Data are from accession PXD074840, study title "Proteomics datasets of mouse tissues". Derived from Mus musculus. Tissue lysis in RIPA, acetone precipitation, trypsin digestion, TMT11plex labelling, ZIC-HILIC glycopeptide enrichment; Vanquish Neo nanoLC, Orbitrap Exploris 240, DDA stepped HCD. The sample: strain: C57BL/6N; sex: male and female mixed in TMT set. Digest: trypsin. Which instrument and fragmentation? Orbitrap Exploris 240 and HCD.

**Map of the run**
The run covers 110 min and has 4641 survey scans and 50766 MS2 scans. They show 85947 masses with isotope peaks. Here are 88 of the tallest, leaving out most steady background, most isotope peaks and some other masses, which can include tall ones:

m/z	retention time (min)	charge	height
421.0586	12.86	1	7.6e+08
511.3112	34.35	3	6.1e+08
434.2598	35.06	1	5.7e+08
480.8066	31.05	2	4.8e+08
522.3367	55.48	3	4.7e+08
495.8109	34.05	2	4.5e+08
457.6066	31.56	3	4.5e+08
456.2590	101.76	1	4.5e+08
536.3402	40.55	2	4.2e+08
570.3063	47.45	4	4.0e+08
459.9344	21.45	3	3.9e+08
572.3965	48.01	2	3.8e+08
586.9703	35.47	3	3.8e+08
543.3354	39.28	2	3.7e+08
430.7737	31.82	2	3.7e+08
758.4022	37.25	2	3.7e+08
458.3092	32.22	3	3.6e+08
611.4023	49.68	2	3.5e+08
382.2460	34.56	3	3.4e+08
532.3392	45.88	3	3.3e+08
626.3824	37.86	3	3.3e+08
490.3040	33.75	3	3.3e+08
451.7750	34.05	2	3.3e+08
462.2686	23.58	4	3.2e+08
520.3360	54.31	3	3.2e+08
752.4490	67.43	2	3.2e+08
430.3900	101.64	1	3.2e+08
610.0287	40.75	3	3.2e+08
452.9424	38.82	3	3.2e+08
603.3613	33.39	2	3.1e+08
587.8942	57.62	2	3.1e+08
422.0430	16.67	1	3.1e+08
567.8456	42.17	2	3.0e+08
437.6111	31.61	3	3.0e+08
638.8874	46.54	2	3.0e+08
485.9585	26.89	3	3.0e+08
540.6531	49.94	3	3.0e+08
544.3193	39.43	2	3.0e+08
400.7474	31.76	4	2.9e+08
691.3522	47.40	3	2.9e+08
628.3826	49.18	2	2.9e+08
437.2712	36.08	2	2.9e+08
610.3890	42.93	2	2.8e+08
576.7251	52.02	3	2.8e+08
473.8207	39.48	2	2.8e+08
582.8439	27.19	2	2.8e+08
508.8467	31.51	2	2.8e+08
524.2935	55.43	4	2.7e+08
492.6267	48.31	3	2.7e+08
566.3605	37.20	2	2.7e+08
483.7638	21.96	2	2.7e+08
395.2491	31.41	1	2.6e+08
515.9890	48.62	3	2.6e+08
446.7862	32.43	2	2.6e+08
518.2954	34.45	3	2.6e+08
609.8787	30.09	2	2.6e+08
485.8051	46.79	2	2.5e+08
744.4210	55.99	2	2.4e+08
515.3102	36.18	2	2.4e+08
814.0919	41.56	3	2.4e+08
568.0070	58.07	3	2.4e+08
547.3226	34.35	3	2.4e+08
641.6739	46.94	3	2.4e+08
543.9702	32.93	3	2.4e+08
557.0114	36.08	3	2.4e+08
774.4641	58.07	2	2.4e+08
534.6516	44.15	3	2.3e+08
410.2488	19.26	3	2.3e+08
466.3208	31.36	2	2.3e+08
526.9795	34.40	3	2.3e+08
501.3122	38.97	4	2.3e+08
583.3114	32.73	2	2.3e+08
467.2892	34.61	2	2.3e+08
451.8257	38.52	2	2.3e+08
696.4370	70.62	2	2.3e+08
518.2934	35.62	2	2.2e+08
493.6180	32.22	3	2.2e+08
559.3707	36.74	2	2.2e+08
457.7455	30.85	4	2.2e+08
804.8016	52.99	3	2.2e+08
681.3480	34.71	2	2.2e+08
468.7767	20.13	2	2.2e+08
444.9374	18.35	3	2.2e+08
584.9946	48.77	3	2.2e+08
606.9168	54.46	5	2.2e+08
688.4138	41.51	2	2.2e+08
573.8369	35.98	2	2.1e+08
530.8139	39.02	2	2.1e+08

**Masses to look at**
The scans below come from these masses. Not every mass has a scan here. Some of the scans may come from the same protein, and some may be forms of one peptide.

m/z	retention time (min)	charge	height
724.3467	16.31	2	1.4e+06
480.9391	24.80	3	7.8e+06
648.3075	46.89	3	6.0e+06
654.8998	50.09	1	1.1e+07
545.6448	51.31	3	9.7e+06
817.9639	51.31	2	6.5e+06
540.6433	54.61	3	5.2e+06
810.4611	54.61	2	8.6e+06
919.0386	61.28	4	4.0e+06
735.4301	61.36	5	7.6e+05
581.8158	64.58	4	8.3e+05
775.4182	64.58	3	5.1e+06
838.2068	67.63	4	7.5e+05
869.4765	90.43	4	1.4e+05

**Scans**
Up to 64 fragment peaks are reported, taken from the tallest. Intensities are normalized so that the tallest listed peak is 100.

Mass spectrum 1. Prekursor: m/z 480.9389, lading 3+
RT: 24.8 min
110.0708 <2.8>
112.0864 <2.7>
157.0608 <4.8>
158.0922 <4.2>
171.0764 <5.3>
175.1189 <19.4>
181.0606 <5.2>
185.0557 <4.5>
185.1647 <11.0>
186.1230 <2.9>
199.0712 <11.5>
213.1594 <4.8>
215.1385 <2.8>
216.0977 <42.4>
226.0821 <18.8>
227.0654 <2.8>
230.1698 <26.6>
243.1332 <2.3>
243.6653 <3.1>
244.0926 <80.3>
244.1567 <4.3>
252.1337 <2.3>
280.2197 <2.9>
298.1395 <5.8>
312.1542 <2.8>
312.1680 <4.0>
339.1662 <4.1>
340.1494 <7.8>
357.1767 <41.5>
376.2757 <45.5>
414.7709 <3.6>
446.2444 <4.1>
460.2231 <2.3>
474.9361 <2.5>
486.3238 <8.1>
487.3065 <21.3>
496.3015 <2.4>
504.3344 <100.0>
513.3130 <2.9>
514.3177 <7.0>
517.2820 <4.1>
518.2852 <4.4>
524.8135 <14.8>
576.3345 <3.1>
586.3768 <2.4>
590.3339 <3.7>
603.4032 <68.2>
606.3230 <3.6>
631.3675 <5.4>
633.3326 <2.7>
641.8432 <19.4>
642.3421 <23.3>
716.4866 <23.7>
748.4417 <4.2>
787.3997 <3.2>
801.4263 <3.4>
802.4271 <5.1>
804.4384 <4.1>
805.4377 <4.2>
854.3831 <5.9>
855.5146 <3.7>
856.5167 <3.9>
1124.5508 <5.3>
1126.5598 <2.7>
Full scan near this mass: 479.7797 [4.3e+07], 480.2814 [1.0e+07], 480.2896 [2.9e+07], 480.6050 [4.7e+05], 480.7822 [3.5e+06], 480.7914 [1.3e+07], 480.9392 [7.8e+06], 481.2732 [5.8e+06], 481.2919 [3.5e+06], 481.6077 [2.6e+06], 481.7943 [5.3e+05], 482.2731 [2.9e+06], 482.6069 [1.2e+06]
First choice: [TMT6plex]-K[TMT6plex]GPSYGMSR
Match confidence: 0.80
From: Transgelin (Tagln, P37804), if the peptide is right
Fragment annotation: 175.1189 = y1 | 854.3831 = y8 | 414.7709 = b4²⁺ | 496.3015 = b5²⁺ | 524.8135 = b6²⁺ | 590.3339 = b7²⁺ | 158.0922 = y1-NH3 | 298.1395 = y5-H2O²⁺ | 474.9361 = prec-H2O³⁺ | 112.0864 = Imm-R-NH3 | 230.1698 = cleaved tag

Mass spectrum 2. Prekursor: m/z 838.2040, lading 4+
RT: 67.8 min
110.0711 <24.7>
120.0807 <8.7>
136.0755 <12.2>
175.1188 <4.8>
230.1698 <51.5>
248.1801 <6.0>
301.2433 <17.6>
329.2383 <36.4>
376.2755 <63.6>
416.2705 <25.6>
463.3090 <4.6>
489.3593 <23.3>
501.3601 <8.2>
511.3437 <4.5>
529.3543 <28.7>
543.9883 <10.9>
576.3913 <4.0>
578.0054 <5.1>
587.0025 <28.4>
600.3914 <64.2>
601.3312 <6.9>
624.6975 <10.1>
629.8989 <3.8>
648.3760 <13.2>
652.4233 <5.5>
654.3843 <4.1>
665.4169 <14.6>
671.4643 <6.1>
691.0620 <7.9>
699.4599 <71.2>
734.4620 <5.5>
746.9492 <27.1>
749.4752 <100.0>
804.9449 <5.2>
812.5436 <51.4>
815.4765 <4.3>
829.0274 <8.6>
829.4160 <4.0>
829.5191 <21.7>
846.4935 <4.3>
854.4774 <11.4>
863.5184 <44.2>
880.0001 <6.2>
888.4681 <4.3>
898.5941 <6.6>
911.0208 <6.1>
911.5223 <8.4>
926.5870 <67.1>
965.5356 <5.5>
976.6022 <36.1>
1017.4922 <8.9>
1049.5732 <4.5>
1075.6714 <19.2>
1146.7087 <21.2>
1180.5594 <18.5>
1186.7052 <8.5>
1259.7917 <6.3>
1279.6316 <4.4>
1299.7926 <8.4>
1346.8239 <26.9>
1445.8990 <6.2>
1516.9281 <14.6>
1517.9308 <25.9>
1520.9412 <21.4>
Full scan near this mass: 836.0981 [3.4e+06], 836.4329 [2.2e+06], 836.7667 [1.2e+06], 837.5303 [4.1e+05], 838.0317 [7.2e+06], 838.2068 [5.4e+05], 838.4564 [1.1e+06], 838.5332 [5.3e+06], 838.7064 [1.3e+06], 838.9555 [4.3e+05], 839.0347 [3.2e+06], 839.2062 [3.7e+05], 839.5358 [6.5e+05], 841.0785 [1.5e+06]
First choice: [TMT6plex]-FIK[TMT6plex]PLSNAYHELAQVYSTNNPSELR
Match confidence: 0.99
From: COP9 signalosome complex subunit 3 (Cops3, O88543)
Fragment annotation: 175.1188 = y1 | 601.3312 = y5 | 829.4160 = y7 | 1017.4922 = y9 | 1180.5594 = y10 | 1279.6316 = y11 | 629.8989 = b7²⁺ | 665.4169 = b8²⁺ | 746.9492 = b9²⁺ | 815.4765 = b10²⁺ | 543.9883 = b10³⁺ | 880.0001 = b11²⁺ | 587.0025 = b11³⁺ | 624.6975 = b12³⁺ | 648.3760 = b13³⁺ | 691.0620 = b14³⁺ | 110.0711 = Imm-H | 120.0807 = Imm-F | 136.0755 = Imm-Y | 230.1698 = cleaved tag
Further peaks fit a co-eluting peptide: [TMT6plex]-VSLAVLNPYIK[TMT6plex] (2+, m/z 838.03): 376.2755 = y1 | 416.2705 = b2 | 489.3593 = y2 | 529.3543 = b3 | 600.3914 = b4 | 652.4233 = y3 | 699.4599 = b5 | 749.4752 = y4 | 812.5436 = b6 | 863.5184 = y5 | 926.5870 = b7 | 976.6022 = y6 | 1075.6714 = y7 | 1146.7087 = y8 | 1186.7052 = b9 | 1259.7917 = y9 | 1299.7926 = b10 | 1346.8239 = y10

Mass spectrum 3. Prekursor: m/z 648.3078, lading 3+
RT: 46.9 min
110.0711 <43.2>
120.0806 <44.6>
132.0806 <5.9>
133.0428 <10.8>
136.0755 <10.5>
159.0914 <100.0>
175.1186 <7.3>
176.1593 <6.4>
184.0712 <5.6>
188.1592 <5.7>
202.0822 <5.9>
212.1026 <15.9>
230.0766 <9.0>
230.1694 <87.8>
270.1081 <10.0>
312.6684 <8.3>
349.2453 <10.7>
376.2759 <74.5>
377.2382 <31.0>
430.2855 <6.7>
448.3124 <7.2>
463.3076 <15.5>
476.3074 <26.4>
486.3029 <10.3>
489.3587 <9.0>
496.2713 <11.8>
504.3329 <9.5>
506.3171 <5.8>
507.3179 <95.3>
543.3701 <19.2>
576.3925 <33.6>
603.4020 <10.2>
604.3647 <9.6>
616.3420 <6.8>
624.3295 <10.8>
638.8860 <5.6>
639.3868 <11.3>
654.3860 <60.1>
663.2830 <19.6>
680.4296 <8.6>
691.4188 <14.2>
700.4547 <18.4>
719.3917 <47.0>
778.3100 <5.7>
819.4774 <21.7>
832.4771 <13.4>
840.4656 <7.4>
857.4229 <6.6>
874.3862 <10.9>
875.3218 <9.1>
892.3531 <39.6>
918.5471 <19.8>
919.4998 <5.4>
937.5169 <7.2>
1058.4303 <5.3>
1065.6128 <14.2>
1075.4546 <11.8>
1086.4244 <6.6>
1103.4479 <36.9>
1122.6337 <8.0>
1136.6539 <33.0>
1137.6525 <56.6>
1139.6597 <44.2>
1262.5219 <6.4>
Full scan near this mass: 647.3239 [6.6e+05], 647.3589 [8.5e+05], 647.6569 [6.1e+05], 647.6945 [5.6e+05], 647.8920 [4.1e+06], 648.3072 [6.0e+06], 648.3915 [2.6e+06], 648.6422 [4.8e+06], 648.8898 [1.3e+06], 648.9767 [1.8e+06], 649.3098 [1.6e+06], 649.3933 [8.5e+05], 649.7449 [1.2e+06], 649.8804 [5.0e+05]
First choice: NDGNYRGDPNWFMK[TMT6plex]
Match confidence: 0.90
From: Transgelin (Tagln, P37804)
Fragment annotation: 376.2759 = y1 | 507.3179 = y2 | 654.3860 = y3 | 840.4656 = y4 | 857.4229 = y12²⁺ | 230.0766 = b2 | 892.3531 = b8 | 1103.4479 = b10 | 875.3218 = b8-NH3 | 1086.4244 = b10-NH3 | 202.0822 = a2 | 1075.4546 = a10 | 270.1081 = GDP internal | 120.0806 = Imm-F | 136.0755 = Imm-Y | 159.0914 = Imm-W | 230.1694 = cleaved tag

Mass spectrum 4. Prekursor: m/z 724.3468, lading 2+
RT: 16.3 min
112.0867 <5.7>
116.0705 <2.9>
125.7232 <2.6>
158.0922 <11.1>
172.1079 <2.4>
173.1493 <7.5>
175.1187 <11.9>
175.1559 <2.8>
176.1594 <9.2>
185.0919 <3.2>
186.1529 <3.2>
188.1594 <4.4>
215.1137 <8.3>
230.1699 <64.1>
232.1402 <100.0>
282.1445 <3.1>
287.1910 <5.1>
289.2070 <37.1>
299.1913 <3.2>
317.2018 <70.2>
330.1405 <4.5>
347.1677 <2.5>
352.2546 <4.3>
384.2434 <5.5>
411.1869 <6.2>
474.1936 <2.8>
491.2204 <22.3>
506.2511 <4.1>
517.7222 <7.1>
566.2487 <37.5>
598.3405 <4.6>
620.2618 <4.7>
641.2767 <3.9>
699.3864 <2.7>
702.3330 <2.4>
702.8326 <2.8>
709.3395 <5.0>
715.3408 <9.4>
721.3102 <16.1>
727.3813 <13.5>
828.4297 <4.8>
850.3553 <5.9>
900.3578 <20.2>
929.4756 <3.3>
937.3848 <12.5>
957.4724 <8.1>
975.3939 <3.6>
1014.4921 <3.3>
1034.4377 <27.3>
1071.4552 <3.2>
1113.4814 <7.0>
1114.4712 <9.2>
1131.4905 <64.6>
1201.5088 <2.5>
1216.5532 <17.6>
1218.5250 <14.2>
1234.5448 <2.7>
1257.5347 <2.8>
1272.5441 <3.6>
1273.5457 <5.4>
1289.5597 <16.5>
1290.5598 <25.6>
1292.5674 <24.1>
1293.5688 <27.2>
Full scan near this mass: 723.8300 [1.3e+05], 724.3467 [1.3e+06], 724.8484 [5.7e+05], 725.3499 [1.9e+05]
First choice: [TMT6plex]-SPPSETEGSDGR
Match confidence: 0.99
From: Phosphatidylinositol 5-phosphate 4-kinase type-2 gamma (Pip4k2c, Q91XU3)
Fragment annotation: 175.1187 = y1 | 232.1402 = y2 | 347.1677 = y3 | 491.2204 = y5 | 620.2618 = y6 | 721.3102 = y7 | 850.3553 = y8 | 937.3848 = y9 | 1034.4377 = y10 | 517.7222 = y10²⁺ | 1131.4905 = y11 | 566.2487 = y11²⁺ | 317.2018 = b1 | 598.3405 = b4 | 727.3813 = b5 | 828.4297 = b6 | 957.4724 = b7 | 1014.4921 = b8 | 1216.5532 = b10 | 158.0922 = y1-NH3 | 215.1137 = y2-NH3 | 330.1405 = y3-NH3 | 474.1936 = y5-NH3 | 1113.4814 = y11-H2O | 1114.4712 = y11-NH3 | 289.2070 = a1 | 699.3864 = a5 | 929.4756 = a7 | 715.3408 = prec-H2O²⁺ | 185.0919 = PS internal | 282.1445 = PPS internal | 411.1869 = PPSE internal | 641.2767 = PPSETE internal | 112.0867 = Imm-R-NH3 | 230.1699 = cleaved tag

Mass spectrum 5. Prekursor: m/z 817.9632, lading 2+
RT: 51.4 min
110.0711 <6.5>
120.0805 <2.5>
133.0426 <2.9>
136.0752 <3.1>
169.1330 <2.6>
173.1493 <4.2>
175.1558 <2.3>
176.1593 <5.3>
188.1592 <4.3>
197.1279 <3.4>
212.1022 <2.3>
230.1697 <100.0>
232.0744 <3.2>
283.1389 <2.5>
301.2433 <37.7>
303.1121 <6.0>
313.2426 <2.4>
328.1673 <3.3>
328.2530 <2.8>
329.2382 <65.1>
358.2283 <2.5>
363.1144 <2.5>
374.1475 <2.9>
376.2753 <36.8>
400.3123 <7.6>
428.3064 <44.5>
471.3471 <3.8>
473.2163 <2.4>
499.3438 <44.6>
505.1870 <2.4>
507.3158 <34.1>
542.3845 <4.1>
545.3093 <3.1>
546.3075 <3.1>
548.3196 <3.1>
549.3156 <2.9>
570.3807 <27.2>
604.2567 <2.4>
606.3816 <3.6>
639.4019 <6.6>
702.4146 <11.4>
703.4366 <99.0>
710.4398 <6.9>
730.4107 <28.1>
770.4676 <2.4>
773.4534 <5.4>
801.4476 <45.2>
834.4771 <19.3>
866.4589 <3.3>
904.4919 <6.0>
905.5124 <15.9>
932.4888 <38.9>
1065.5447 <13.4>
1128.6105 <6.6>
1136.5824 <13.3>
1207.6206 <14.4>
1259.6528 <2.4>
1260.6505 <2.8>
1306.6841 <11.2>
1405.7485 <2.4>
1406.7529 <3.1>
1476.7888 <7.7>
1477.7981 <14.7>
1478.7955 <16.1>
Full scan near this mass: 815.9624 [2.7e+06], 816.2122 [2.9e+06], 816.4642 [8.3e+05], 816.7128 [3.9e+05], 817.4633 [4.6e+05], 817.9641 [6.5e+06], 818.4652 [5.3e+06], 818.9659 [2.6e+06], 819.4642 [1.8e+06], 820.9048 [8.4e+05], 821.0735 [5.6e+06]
First choice: [TMT6plex]-VVAAC[Carbamidomethyl]AMPVMK[TMT6plex]
Match confidence: 0.99
From: NADH-ubiquinone oxidoreductase 75 kDa subunit, mitochondrial (Ndufs1, Q91VD9)
Fragment annotation: 376.2753 = y1 | 507.3158 = y2 | 606.3816 = y3 | 703.4366 = y4 | 834.4771 = y5 | 905.5124 = y6 | 1065.5447 = y7 | 1136.5824 = y8 | 1207.6206 = y9 | 1306.6841 = y10 | 329.2382 = b1 | 428.3064 = b2 | 499.3438 = b3 | 570.3807 = b4 | 730.4107 = b5 | 801.4476 = b6 | 932.4888 = b7 | 1128.6105 = b9 | 1259.6528 = b10 | 301.2433 = a1 | 400.3123 = a2 | 471.3471 = a3 | 542.3845 = a4 | 702.4146 = a5 | 773.4534 = a6 | 904.4919 = a7 | 169.1330 = PV-CO internal | 197.1279 = PV internal | 232.0744 = AC[Carbamidomethyl] internal | 303.1121 = AAC[Carbamidomethyl] internal | 328.1673 = MPV internal | 363.1144 = C[Carbamidomethyl]AM internal | 374.1475 = AAC[Carbamidomethyl]A internal | 133.0426 = Imm-C(cam) | 230.1697 = cleaved tag | 1260.6505 = b10+i

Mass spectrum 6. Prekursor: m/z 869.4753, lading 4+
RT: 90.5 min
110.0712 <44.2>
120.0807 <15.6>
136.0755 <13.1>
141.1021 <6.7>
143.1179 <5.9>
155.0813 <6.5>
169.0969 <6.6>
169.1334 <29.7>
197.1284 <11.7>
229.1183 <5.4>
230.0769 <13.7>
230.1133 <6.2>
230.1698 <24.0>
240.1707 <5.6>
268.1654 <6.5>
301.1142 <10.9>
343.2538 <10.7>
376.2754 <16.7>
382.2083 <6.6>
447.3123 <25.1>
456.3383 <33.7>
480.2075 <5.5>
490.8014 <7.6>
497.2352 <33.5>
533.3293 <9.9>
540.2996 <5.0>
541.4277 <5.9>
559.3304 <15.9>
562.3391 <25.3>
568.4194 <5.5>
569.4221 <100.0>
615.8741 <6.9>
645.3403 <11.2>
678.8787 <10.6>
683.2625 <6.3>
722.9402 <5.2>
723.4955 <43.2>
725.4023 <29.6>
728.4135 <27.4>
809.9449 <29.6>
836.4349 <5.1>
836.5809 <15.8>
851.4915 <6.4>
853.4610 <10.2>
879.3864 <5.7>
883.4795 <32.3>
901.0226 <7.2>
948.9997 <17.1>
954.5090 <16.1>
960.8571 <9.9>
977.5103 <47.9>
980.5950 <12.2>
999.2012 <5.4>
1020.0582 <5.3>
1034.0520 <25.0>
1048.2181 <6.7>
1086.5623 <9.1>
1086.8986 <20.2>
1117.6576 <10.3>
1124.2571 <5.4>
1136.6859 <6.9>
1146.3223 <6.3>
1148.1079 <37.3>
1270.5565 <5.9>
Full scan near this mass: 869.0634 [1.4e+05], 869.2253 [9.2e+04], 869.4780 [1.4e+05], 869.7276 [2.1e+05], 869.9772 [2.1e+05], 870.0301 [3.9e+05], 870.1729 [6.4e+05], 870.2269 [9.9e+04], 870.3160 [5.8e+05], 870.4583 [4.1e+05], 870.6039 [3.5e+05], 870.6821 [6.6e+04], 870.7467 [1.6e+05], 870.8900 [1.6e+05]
First choice: [TMT6plex]-SAEGAPQK[TMT6plex]EVYFMGLIDILTQYDAK[TMT6plex]
Match confidence: 0.99
From: Phosphatidylinositol 5-phosphate 4-kinase type-2 gamma (Pip4k2c, Q91XU3)
Fragment annotation: 376.2754 = y1 | 447.3123 = y2 | 562.3391 = y3 | 725.4023 = y4 | 853.4610 = y5 | 954.5090 = y6 | 645.3403 = b5 | 678.8787 = b9²⁺ | 728.4135 = b10²⁺ | 809.9449 = b11²⁺ | 883.4795 = b12²⁺ | 948.9997 = b13²⁺ | 977.5103 = b14²⁺ | 1034.0520 = b15²⁺ | 1148.1079 = b17²⁺ | 836.4349 = y5-NH3 | 120.0807 = Imm-F | 136.0755 = Imm-Y | 230.1698 = cleaved tag

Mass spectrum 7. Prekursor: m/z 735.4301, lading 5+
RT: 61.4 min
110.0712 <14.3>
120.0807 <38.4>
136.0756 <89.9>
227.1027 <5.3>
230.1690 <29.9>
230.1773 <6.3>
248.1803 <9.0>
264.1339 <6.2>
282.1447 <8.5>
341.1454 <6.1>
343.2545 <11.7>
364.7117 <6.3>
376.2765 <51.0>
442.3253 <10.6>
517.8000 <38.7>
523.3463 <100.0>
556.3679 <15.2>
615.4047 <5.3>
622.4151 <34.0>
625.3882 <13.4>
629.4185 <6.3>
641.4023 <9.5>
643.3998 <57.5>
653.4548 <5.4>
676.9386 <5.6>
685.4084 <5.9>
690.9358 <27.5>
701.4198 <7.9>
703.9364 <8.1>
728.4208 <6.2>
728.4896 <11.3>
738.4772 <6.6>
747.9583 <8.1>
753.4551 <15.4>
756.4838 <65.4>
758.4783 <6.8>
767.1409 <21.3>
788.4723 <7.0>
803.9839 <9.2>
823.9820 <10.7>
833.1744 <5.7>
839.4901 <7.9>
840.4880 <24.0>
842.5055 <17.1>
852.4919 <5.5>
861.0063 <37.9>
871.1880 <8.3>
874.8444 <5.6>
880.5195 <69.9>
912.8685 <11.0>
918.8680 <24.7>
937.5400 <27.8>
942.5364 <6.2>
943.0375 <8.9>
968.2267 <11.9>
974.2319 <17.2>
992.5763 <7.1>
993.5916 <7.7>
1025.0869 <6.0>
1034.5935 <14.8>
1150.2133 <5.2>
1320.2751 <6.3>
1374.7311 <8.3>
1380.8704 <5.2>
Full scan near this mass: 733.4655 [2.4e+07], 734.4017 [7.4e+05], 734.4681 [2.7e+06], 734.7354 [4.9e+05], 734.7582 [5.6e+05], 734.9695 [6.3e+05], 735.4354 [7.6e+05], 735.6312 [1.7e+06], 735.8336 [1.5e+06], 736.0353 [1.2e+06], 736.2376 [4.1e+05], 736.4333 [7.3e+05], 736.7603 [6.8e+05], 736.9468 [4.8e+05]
First choice: [TMT6plex]-LVNSLYPEGSK[TMT6plex]PVK[TMT6plex]VPENPPSMVFK[TMT6plex]
Match confidence: 0.99
From: Transgelin (Tagln, P37804)
Fragment annotation: 376.2765 = y1 | 523.3463 = y2 | 622.4151 = y3 | 753.4551 = y4 | 840.4880 = y5 | 937.5400 = y6 | 1034.5935 = y7 | 517.8000 = y7²⁺ | 1374.7311 = y10 | 918.8680 = y19³⁺ | 343.2545 = b1 | 442.3253 = b2 | 556.3679 = b3 | 643.3998 = b4 | 756.4838 = b5 | 823.9820 = b11²⁺ | 1150.2133 = b15²⁺ | 767.1409 = b15³⁺ | 842.5055 = b17³⁺ | 1320.2751 = b18²⁺ | 880.5195 = b18³⁺ | 912.8685 = b19³⁺ | 974.2319 = b21³⁺ | 625.3882 = b4-H2O | 738.4772 = b5-H2O | 615.4047 = a4 | 728.4896 = a5 | 227.1027 = PE internal | 264.1339 = PPS-H2O internal | 282.1447 = PPS internal | 341.1454 = PEN internal | 653.4548 = PVK[TMT6plex]V internal | 728.4208 = PEGSK[TMT6plex] internal | 120.0807 = Imm-F | 136.0756 = Imm-Y | 230.1690 = cleaved tag

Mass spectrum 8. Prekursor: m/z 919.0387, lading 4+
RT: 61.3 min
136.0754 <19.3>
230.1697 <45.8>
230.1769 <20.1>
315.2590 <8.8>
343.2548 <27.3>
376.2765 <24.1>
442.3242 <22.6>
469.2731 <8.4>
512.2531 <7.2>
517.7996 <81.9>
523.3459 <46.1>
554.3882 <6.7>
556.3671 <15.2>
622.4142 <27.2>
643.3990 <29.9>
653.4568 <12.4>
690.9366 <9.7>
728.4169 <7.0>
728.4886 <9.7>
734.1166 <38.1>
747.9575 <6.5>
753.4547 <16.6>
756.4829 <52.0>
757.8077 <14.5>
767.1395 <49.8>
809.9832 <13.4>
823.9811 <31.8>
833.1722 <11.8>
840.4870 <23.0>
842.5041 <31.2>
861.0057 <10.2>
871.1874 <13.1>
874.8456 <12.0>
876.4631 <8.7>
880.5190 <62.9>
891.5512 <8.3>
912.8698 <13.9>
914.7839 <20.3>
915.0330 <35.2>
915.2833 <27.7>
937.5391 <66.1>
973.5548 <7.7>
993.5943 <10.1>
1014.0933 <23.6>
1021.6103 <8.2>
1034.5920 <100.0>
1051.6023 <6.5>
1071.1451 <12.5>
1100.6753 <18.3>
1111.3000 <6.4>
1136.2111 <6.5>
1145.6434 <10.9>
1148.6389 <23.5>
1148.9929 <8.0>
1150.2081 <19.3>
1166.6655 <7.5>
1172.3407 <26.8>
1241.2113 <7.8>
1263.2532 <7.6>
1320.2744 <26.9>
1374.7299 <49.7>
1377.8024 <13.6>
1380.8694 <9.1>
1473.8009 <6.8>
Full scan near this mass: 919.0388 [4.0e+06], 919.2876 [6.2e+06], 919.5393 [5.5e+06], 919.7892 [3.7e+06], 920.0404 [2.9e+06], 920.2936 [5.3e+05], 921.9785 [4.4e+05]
The same neutral mass as scan 7, in a different charge state and at about the same time. The peaks in common include scan 7's y2, y3, y4, y5, y6, y7, y7²⁺ and y10.
First choice: [TMT6plex]-LVNSLYPEGSK[TMT6plex]PVK[TMT6plex]VPENPPSMVFK[TMT6plex]
Match confidence: 0.99
From: Transgelin (Tagln, P37804)
Fragment annotation: 376.2765 = y1 | 523.3459 = y2 | 622.4142 = y3 | 753.4547 = y4 | 840.4870 = y5 | 937.5391 = y6 | 469.2731 = y6²⁺ | 1034.5920 = y7 | 517.7996 = y7²⁺ | 1148.6389 = y8 | 1374.7299 = y10 | 1473.8009 = y11 | 1014.0933 = y14²⁺ | 1377.8024 = y19²⁺ | 343.2548 = b1 | 442.3242 = b2 | 556.3671 = b3 | 643.3990 = b4 | 756.4829 = b5 | 1145.6434 = b8 | 823.9811 = b11²⁺ | 1100.6753 = b14²⁺ | 734.1166 = b14³⁺ | 1150.2081 = b15²⁺ | 767.1395 = b15³⁺ | 1263.2532 = b17²⁺ | 842.5041 = b17³⁺ | 1320.2744 = b18²⁺ | 880.5190 = b18³⁺ | 912.8698 = b19³⁺ | 315.2590 = a1 | 728.4886 = a5 | 914.7839 = prec-NH3⁴⁺ | 512.2531 = PPSMV internal | 554.3882 = K[TMT6plex]PV internal | 653.4568 = PVK[TMT6plex]V internal | 728.4169 = PEGSK[TMT6plex] internal | 136.0754 = Imm-Y | 230.1697 = cleaved tag | 915.0330 = prec-NH3⁴⁺+i | 915.2833 = prec-NH3⁴⁺+2i

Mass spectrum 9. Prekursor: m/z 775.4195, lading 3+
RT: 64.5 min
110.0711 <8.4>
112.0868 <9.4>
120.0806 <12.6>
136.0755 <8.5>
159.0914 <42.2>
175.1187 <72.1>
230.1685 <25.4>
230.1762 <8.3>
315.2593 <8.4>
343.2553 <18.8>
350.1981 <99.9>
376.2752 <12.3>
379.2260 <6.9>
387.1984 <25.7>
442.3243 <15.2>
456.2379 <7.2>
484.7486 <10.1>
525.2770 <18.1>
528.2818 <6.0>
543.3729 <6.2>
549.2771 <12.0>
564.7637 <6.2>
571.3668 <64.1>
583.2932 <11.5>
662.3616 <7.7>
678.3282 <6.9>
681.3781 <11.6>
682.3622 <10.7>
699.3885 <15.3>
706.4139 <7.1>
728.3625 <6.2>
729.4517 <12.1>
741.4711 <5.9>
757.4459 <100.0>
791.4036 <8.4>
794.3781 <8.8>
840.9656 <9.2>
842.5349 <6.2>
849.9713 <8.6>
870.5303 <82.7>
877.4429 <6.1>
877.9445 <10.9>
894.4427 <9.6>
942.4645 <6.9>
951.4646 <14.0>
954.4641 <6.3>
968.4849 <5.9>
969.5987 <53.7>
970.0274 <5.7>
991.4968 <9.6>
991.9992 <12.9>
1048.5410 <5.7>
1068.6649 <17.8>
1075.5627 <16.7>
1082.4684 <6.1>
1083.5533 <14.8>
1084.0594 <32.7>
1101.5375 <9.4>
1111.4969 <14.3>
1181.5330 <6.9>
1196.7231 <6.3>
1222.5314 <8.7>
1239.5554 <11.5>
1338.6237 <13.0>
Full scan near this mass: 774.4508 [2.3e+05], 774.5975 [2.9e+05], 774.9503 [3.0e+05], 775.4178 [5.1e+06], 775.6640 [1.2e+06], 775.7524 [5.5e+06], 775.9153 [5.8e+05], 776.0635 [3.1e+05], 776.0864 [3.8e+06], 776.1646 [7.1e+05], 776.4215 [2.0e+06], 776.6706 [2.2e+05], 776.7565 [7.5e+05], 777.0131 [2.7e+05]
First choice: [TMT6plex]-LVEWIVVQC[Carbamidomethyl]GPDVGRPDR
Match confidence: 0.99
From: Transgelin (Tagln, P37804)
Fragment annotation: 175.1187 = y1 | 387.1984 = y3 | 699.3885 = y6 | 350.1981 = y6²⁺ | 456.2379 = y8²⁺ | 968.4849 = y9 | 484.7486 = y9²⁺ | 564.7637 = y10²⁺ | 678.3282 = y12²⁺ | 877.4429 = y15²⁺ | 991.4968 = y17²⁺ | 343.2553 = b1 | 442.3243 = b2 | 571.3668 = b3 | 757.4459 = b4 | 870.5303 = b5 | 969.5987 = b6 | 1068.6649 = b7 | 1196.7231 = b8 | 1075.5627 = b17²⁺ | 583.2932 = y5-NH3 | 681.3781 = y6-H2O | 682.3622 = y6-NH3 | 894.4427 = y8-NH3 | 951.4646 = y9-NH3 | 1111.4969 = y10-NH3 | 1239.5554 = y11-NH3 | 1338.6237 = y12-NH3 | 315.2593 = a1 | 543.3729 = a3 | 729.4517 = a4 | 842.5349 = a5 | 525.2770 = PDVGR internal | 528.2818 = VEWI internal | 112.0868 = Imm-R-NH3 | 159.0914 = Imm-W | 230.1685 = cleaved tag | 877.9445 = y15²⁺+i | 991.9992 = y17²⁺+i

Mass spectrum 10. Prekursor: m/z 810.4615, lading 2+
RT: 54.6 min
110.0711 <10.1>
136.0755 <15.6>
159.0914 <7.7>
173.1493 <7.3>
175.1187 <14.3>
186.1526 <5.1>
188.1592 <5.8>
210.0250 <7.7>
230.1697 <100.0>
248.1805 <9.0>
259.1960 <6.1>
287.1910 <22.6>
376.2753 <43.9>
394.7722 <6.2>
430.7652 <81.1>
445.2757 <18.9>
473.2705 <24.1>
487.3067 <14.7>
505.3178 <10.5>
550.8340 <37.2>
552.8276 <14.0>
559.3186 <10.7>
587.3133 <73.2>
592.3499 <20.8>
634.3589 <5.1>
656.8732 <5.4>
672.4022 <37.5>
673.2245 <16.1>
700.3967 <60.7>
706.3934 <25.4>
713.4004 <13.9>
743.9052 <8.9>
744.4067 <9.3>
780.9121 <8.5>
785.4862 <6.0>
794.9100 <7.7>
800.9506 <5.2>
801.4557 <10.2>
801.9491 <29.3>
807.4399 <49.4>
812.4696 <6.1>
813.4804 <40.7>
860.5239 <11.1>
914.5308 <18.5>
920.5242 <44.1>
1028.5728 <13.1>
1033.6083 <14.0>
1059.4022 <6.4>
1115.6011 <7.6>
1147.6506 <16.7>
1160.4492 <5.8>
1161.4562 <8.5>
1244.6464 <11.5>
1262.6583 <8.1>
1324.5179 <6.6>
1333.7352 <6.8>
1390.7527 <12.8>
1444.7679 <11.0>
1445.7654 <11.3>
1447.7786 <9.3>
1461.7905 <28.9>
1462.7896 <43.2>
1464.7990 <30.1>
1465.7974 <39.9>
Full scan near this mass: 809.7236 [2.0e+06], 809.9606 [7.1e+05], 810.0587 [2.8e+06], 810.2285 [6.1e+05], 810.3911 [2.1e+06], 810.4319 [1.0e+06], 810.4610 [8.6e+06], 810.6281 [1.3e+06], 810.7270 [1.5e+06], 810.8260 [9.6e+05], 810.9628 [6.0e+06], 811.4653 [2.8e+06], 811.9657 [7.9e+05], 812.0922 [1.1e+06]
First choice: [TMT6plex]-GWNILTNSEK[TMT6plex]
Match confidence: 0.99
From: NADH-ubiquinone oxidoreductase 75 kDa subunit, mitochondrial (Ndufs1, Q91VD9)
Fragment annotation: 376.2753 = y1 | 505.3178 = y2 | 592.3499 = y3 | 706.3934 = y4 | 807.4399 = y5 | 920.5242 = y6 | 1033.6083 = y7 | 1147.6506 = y8 | 1333.7352 = y9 | 287.1910 = b1 | 473.2705 = b2 | 587.3133 = b3 | 700.3967 = b4 | 813.4804 = b5 | 914.5308 = b6 | 1028.5728 = b7 | 1115.6011 = b8 | 1244.6464 = b9 | 487.3067 = y2-H2O | 259.1960 = a1 | 445.2757 = a2 | 559.3186 = a3 | 672.4022 = a4 | 785.4862 = a5 | 801.4557 = prec-H2O²⁺ | 801.9491 = prec-NH3²⁺ | 159.0914 = Imm-W | 230.1697 = cleaved tag

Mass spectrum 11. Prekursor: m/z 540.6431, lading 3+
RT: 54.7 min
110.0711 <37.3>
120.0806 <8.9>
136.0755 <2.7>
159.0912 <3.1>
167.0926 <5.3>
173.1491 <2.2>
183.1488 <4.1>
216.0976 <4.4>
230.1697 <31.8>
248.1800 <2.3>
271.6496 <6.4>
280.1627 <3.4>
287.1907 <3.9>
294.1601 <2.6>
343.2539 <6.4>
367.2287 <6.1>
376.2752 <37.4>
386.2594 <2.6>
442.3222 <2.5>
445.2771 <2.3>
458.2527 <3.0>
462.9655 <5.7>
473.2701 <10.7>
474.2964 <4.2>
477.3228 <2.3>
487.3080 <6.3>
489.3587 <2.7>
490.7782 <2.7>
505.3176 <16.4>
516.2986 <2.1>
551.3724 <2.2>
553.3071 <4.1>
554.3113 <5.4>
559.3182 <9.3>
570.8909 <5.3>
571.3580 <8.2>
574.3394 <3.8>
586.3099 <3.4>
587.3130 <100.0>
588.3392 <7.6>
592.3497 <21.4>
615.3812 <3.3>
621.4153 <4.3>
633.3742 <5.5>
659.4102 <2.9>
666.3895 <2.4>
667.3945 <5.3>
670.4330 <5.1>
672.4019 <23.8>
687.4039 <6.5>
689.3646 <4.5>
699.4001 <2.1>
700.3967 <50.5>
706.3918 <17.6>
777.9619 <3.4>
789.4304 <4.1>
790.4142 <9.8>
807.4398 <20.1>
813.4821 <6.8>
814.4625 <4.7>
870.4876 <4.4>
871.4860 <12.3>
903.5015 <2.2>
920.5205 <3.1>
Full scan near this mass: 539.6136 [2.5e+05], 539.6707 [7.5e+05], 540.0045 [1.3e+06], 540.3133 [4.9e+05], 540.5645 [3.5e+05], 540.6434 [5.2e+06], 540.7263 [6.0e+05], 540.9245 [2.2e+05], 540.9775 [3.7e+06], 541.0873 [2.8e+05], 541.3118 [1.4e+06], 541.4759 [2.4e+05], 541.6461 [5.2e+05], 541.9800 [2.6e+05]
The same neutral mass as scan 10, in a different charge state and at about the same time. The peaks in common include that scan's b4, b5, y1, y2, y3, y4, y5 and y6.
First choice: [TMT6plex]-GWNILTNSEK[TMT6plex]
Match confidence: 0.99
From: NADH-ubiquinone oxidoreductase 75 kDa subunit, mitochondrial (Ndufs1, Q91VD9)
Fragment annotation: 376.2752 = y1 | 505.3176 = y2 | 592.3497 = y3 | 706.3918 = y4 | 807.4398 = y5 | 920.5205 = y6 | 287.1907 = b1 | 473.2701 = b2 | 587.3130 = b3 | 700.3967 = b4 | 813.4821 = b5 | 487.3080 = y2-H2O | 574.3394 = y3-H2O | 689.3646 = y4-NH3 | 789.4304 = y5-H2O | 790.4142 = y5-NH3 | 903.5015 = y6-NH3 | 445.2771 = a2 | 559.3182 = a3 | 672.4019 = a4 | 216.0976 = TN internal | 159.0912 = Imm-W | 230.1697 = cleaved tag

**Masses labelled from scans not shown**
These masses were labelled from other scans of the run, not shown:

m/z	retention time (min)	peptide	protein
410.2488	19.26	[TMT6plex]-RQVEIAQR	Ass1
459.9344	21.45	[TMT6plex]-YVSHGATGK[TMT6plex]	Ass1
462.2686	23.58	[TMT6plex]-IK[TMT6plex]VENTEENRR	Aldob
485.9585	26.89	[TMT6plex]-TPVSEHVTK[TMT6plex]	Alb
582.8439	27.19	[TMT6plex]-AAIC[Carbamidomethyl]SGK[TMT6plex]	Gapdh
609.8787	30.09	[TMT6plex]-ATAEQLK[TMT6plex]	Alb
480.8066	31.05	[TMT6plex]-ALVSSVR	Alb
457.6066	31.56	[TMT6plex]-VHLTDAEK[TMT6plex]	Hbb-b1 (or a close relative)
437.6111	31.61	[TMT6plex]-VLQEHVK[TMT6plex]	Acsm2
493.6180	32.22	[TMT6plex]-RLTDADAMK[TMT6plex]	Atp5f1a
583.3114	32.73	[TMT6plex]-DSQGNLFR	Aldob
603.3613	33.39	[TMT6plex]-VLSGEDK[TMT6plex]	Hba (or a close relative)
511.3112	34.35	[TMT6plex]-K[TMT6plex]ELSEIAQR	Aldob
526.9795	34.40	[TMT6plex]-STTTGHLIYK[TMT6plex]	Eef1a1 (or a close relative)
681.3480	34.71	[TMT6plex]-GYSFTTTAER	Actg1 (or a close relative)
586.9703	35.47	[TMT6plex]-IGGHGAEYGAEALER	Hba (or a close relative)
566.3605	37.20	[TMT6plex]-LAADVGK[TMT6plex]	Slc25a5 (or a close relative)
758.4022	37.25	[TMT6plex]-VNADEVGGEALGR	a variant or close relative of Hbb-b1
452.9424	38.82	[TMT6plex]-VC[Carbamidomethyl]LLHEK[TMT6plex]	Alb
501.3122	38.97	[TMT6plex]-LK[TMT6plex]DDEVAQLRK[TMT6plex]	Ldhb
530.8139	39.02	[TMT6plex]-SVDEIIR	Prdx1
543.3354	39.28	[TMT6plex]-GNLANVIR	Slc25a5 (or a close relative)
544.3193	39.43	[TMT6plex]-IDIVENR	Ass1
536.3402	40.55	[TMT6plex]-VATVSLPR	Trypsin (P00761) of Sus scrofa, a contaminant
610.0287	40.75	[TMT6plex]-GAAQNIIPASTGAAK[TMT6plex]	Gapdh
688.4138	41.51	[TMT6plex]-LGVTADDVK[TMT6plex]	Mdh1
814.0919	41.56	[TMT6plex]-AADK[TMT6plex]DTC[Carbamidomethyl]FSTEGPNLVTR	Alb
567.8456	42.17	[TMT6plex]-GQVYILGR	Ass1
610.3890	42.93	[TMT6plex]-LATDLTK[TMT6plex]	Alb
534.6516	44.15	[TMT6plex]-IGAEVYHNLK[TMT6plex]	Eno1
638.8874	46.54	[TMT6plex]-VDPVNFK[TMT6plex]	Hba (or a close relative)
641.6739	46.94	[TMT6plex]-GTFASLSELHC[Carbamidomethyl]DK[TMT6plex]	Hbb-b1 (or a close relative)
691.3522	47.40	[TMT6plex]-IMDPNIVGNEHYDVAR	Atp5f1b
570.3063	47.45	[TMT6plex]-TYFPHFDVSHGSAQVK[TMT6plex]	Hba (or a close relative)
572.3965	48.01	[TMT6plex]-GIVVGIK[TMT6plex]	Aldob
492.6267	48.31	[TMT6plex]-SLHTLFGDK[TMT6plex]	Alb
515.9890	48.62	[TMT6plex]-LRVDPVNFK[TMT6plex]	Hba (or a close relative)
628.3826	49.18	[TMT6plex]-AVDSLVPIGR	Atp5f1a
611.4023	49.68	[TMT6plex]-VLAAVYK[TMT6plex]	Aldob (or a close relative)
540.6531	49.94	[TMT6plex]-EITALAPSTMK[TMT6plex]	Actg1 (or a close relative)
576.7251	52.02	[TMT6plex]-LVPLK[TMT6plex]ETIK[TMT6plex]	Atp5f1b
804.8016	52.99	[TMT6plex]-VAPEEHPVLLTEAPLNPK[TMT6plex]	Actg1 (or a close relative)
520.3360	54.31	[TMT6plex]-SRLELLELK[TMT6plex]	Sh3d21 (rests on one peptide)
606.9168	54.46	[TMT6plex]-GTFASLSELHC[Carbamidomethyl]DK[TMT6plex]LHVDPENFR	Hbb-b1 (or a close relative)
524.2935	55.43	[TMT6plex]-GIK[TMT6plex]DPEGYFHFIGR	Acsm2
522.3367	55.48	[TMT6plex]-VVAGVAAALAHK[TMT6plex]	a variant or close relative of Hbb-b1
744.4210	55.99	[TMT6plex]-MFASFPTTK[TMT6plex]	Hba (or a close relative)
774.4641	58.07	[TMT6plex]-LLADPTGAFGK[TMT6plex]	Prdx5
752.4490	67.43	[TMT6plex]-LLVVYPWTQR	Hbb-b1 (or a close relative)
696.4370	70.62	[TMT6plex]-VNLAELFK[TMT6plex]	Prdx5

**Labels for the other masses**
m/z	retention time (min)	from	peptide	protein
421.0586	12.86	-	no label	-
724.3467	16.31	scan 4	[TMT6plex]-SPPSETEGSDGR	Pip4k2c
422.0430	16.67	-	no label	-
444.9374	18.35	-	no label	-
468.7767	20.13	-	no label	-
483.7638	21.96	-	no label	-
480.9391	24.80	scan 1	[TMT6plex]-K[TMT6plex]GPSYGMSR (uncertain)	Tagln, if the peptide is right
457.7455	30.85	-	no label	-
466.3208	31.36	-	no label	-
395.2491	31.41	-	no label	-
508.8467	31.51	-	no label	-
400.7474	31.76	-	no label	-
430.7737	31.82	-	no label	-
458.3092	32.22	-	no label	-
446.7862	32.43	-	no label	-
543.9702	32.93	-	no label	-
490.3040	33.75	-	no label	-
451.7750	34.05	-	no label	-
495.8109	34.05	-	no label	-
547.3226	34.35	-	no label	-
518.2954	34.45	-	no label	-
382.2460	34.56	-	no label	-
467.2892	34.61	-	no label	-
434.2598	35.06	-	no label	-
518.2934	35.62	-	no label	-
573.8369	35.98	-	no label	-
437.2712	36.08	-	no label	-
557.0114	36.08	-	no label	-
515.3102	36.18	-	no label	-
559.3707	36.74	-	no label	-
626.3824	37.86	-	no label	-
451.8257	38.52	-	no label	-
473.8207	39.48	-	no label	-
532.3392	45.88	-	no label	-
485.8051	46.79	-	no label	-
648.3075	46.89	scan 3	NDGNYRGDPNWFMK[TMT6plex]	Tagln
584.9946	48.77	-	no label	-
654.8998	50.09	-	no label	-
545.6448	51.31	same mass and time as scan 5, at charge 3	[TMT6plex]-VVAAC[Carbamidomethyl]AMPVMK[TMT6plex]	Ndufs1
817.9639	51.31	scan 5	[TMT6plex]-VVAAC[Carbamidomethyl]AMPVMK[TMT6plex]	Ndufs1
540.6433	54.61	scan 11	[TMT6plex]-GWNILTNSEK[TMT6plex]	Ndufs1
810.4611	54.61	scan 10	[TMT6plex]-GWNILTNSEK[TMT6plex]	Ndufs1
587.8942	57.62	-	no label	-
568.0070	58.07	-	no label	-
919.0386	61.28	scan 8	[TMT6plex]-LVNSLYPEGSK[TMT6plex]PVK[TMT6plex]VPENPPSMVFK[TMT6plex]	Tagln
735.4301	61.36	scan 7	[TMT6plex]-LVNSLYPEGSK[TMT6plex]PVK[TMT6plex]VPENPPSMVFK[TMT6plex]	Tagln
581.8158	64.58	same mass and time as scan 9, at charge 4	[TMT6plex]-LVEWIVVQC[Carbamidomethyl]GPDVGRPDR	Tagln
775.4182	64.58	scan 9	[TMT6plex]-LVEWIVVQC[Carbamidomethyl]GPDVGRPDR	Tagln
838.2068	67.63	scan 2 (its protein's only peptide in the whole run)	[TMT6plex]-FIK[TMT6plex]PLSNAYHELAQVYSTNNPSELR	Cops3 (rests on one peptide)
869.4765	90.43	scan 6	[TMT6plex]-SAEGAPQK[TMT6plex]EVYFMGLIDILTQYDAK[TMT6plex]	Pip4k2c
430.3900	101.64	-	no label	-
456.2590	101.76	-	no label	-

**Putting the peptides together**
- Scans 3, 7, 8 and 9: 3 peptides of Transgelin (Tagln, P37804). These scans cover residues 30-47, 65-89 and 141-154 of its 201 residues. Scan 1 may belong here too.
- Scans 4 and 6: 2 peptides of Phosphatidylinositol 5-phosphate 4-kinase type-2 gamma (Pip4k2c, Q91XU3). These scans cover residues 129-140 and 358-382 of its 421 residues.
- Scans 5, 10 and 11: 2 peptides of NADH-ubiquinone oxidoreductase 75 kDa subunit, mitochondrial (Ndufs1, Q91VD9). These scans cover residues 88-108 of its 727 residues.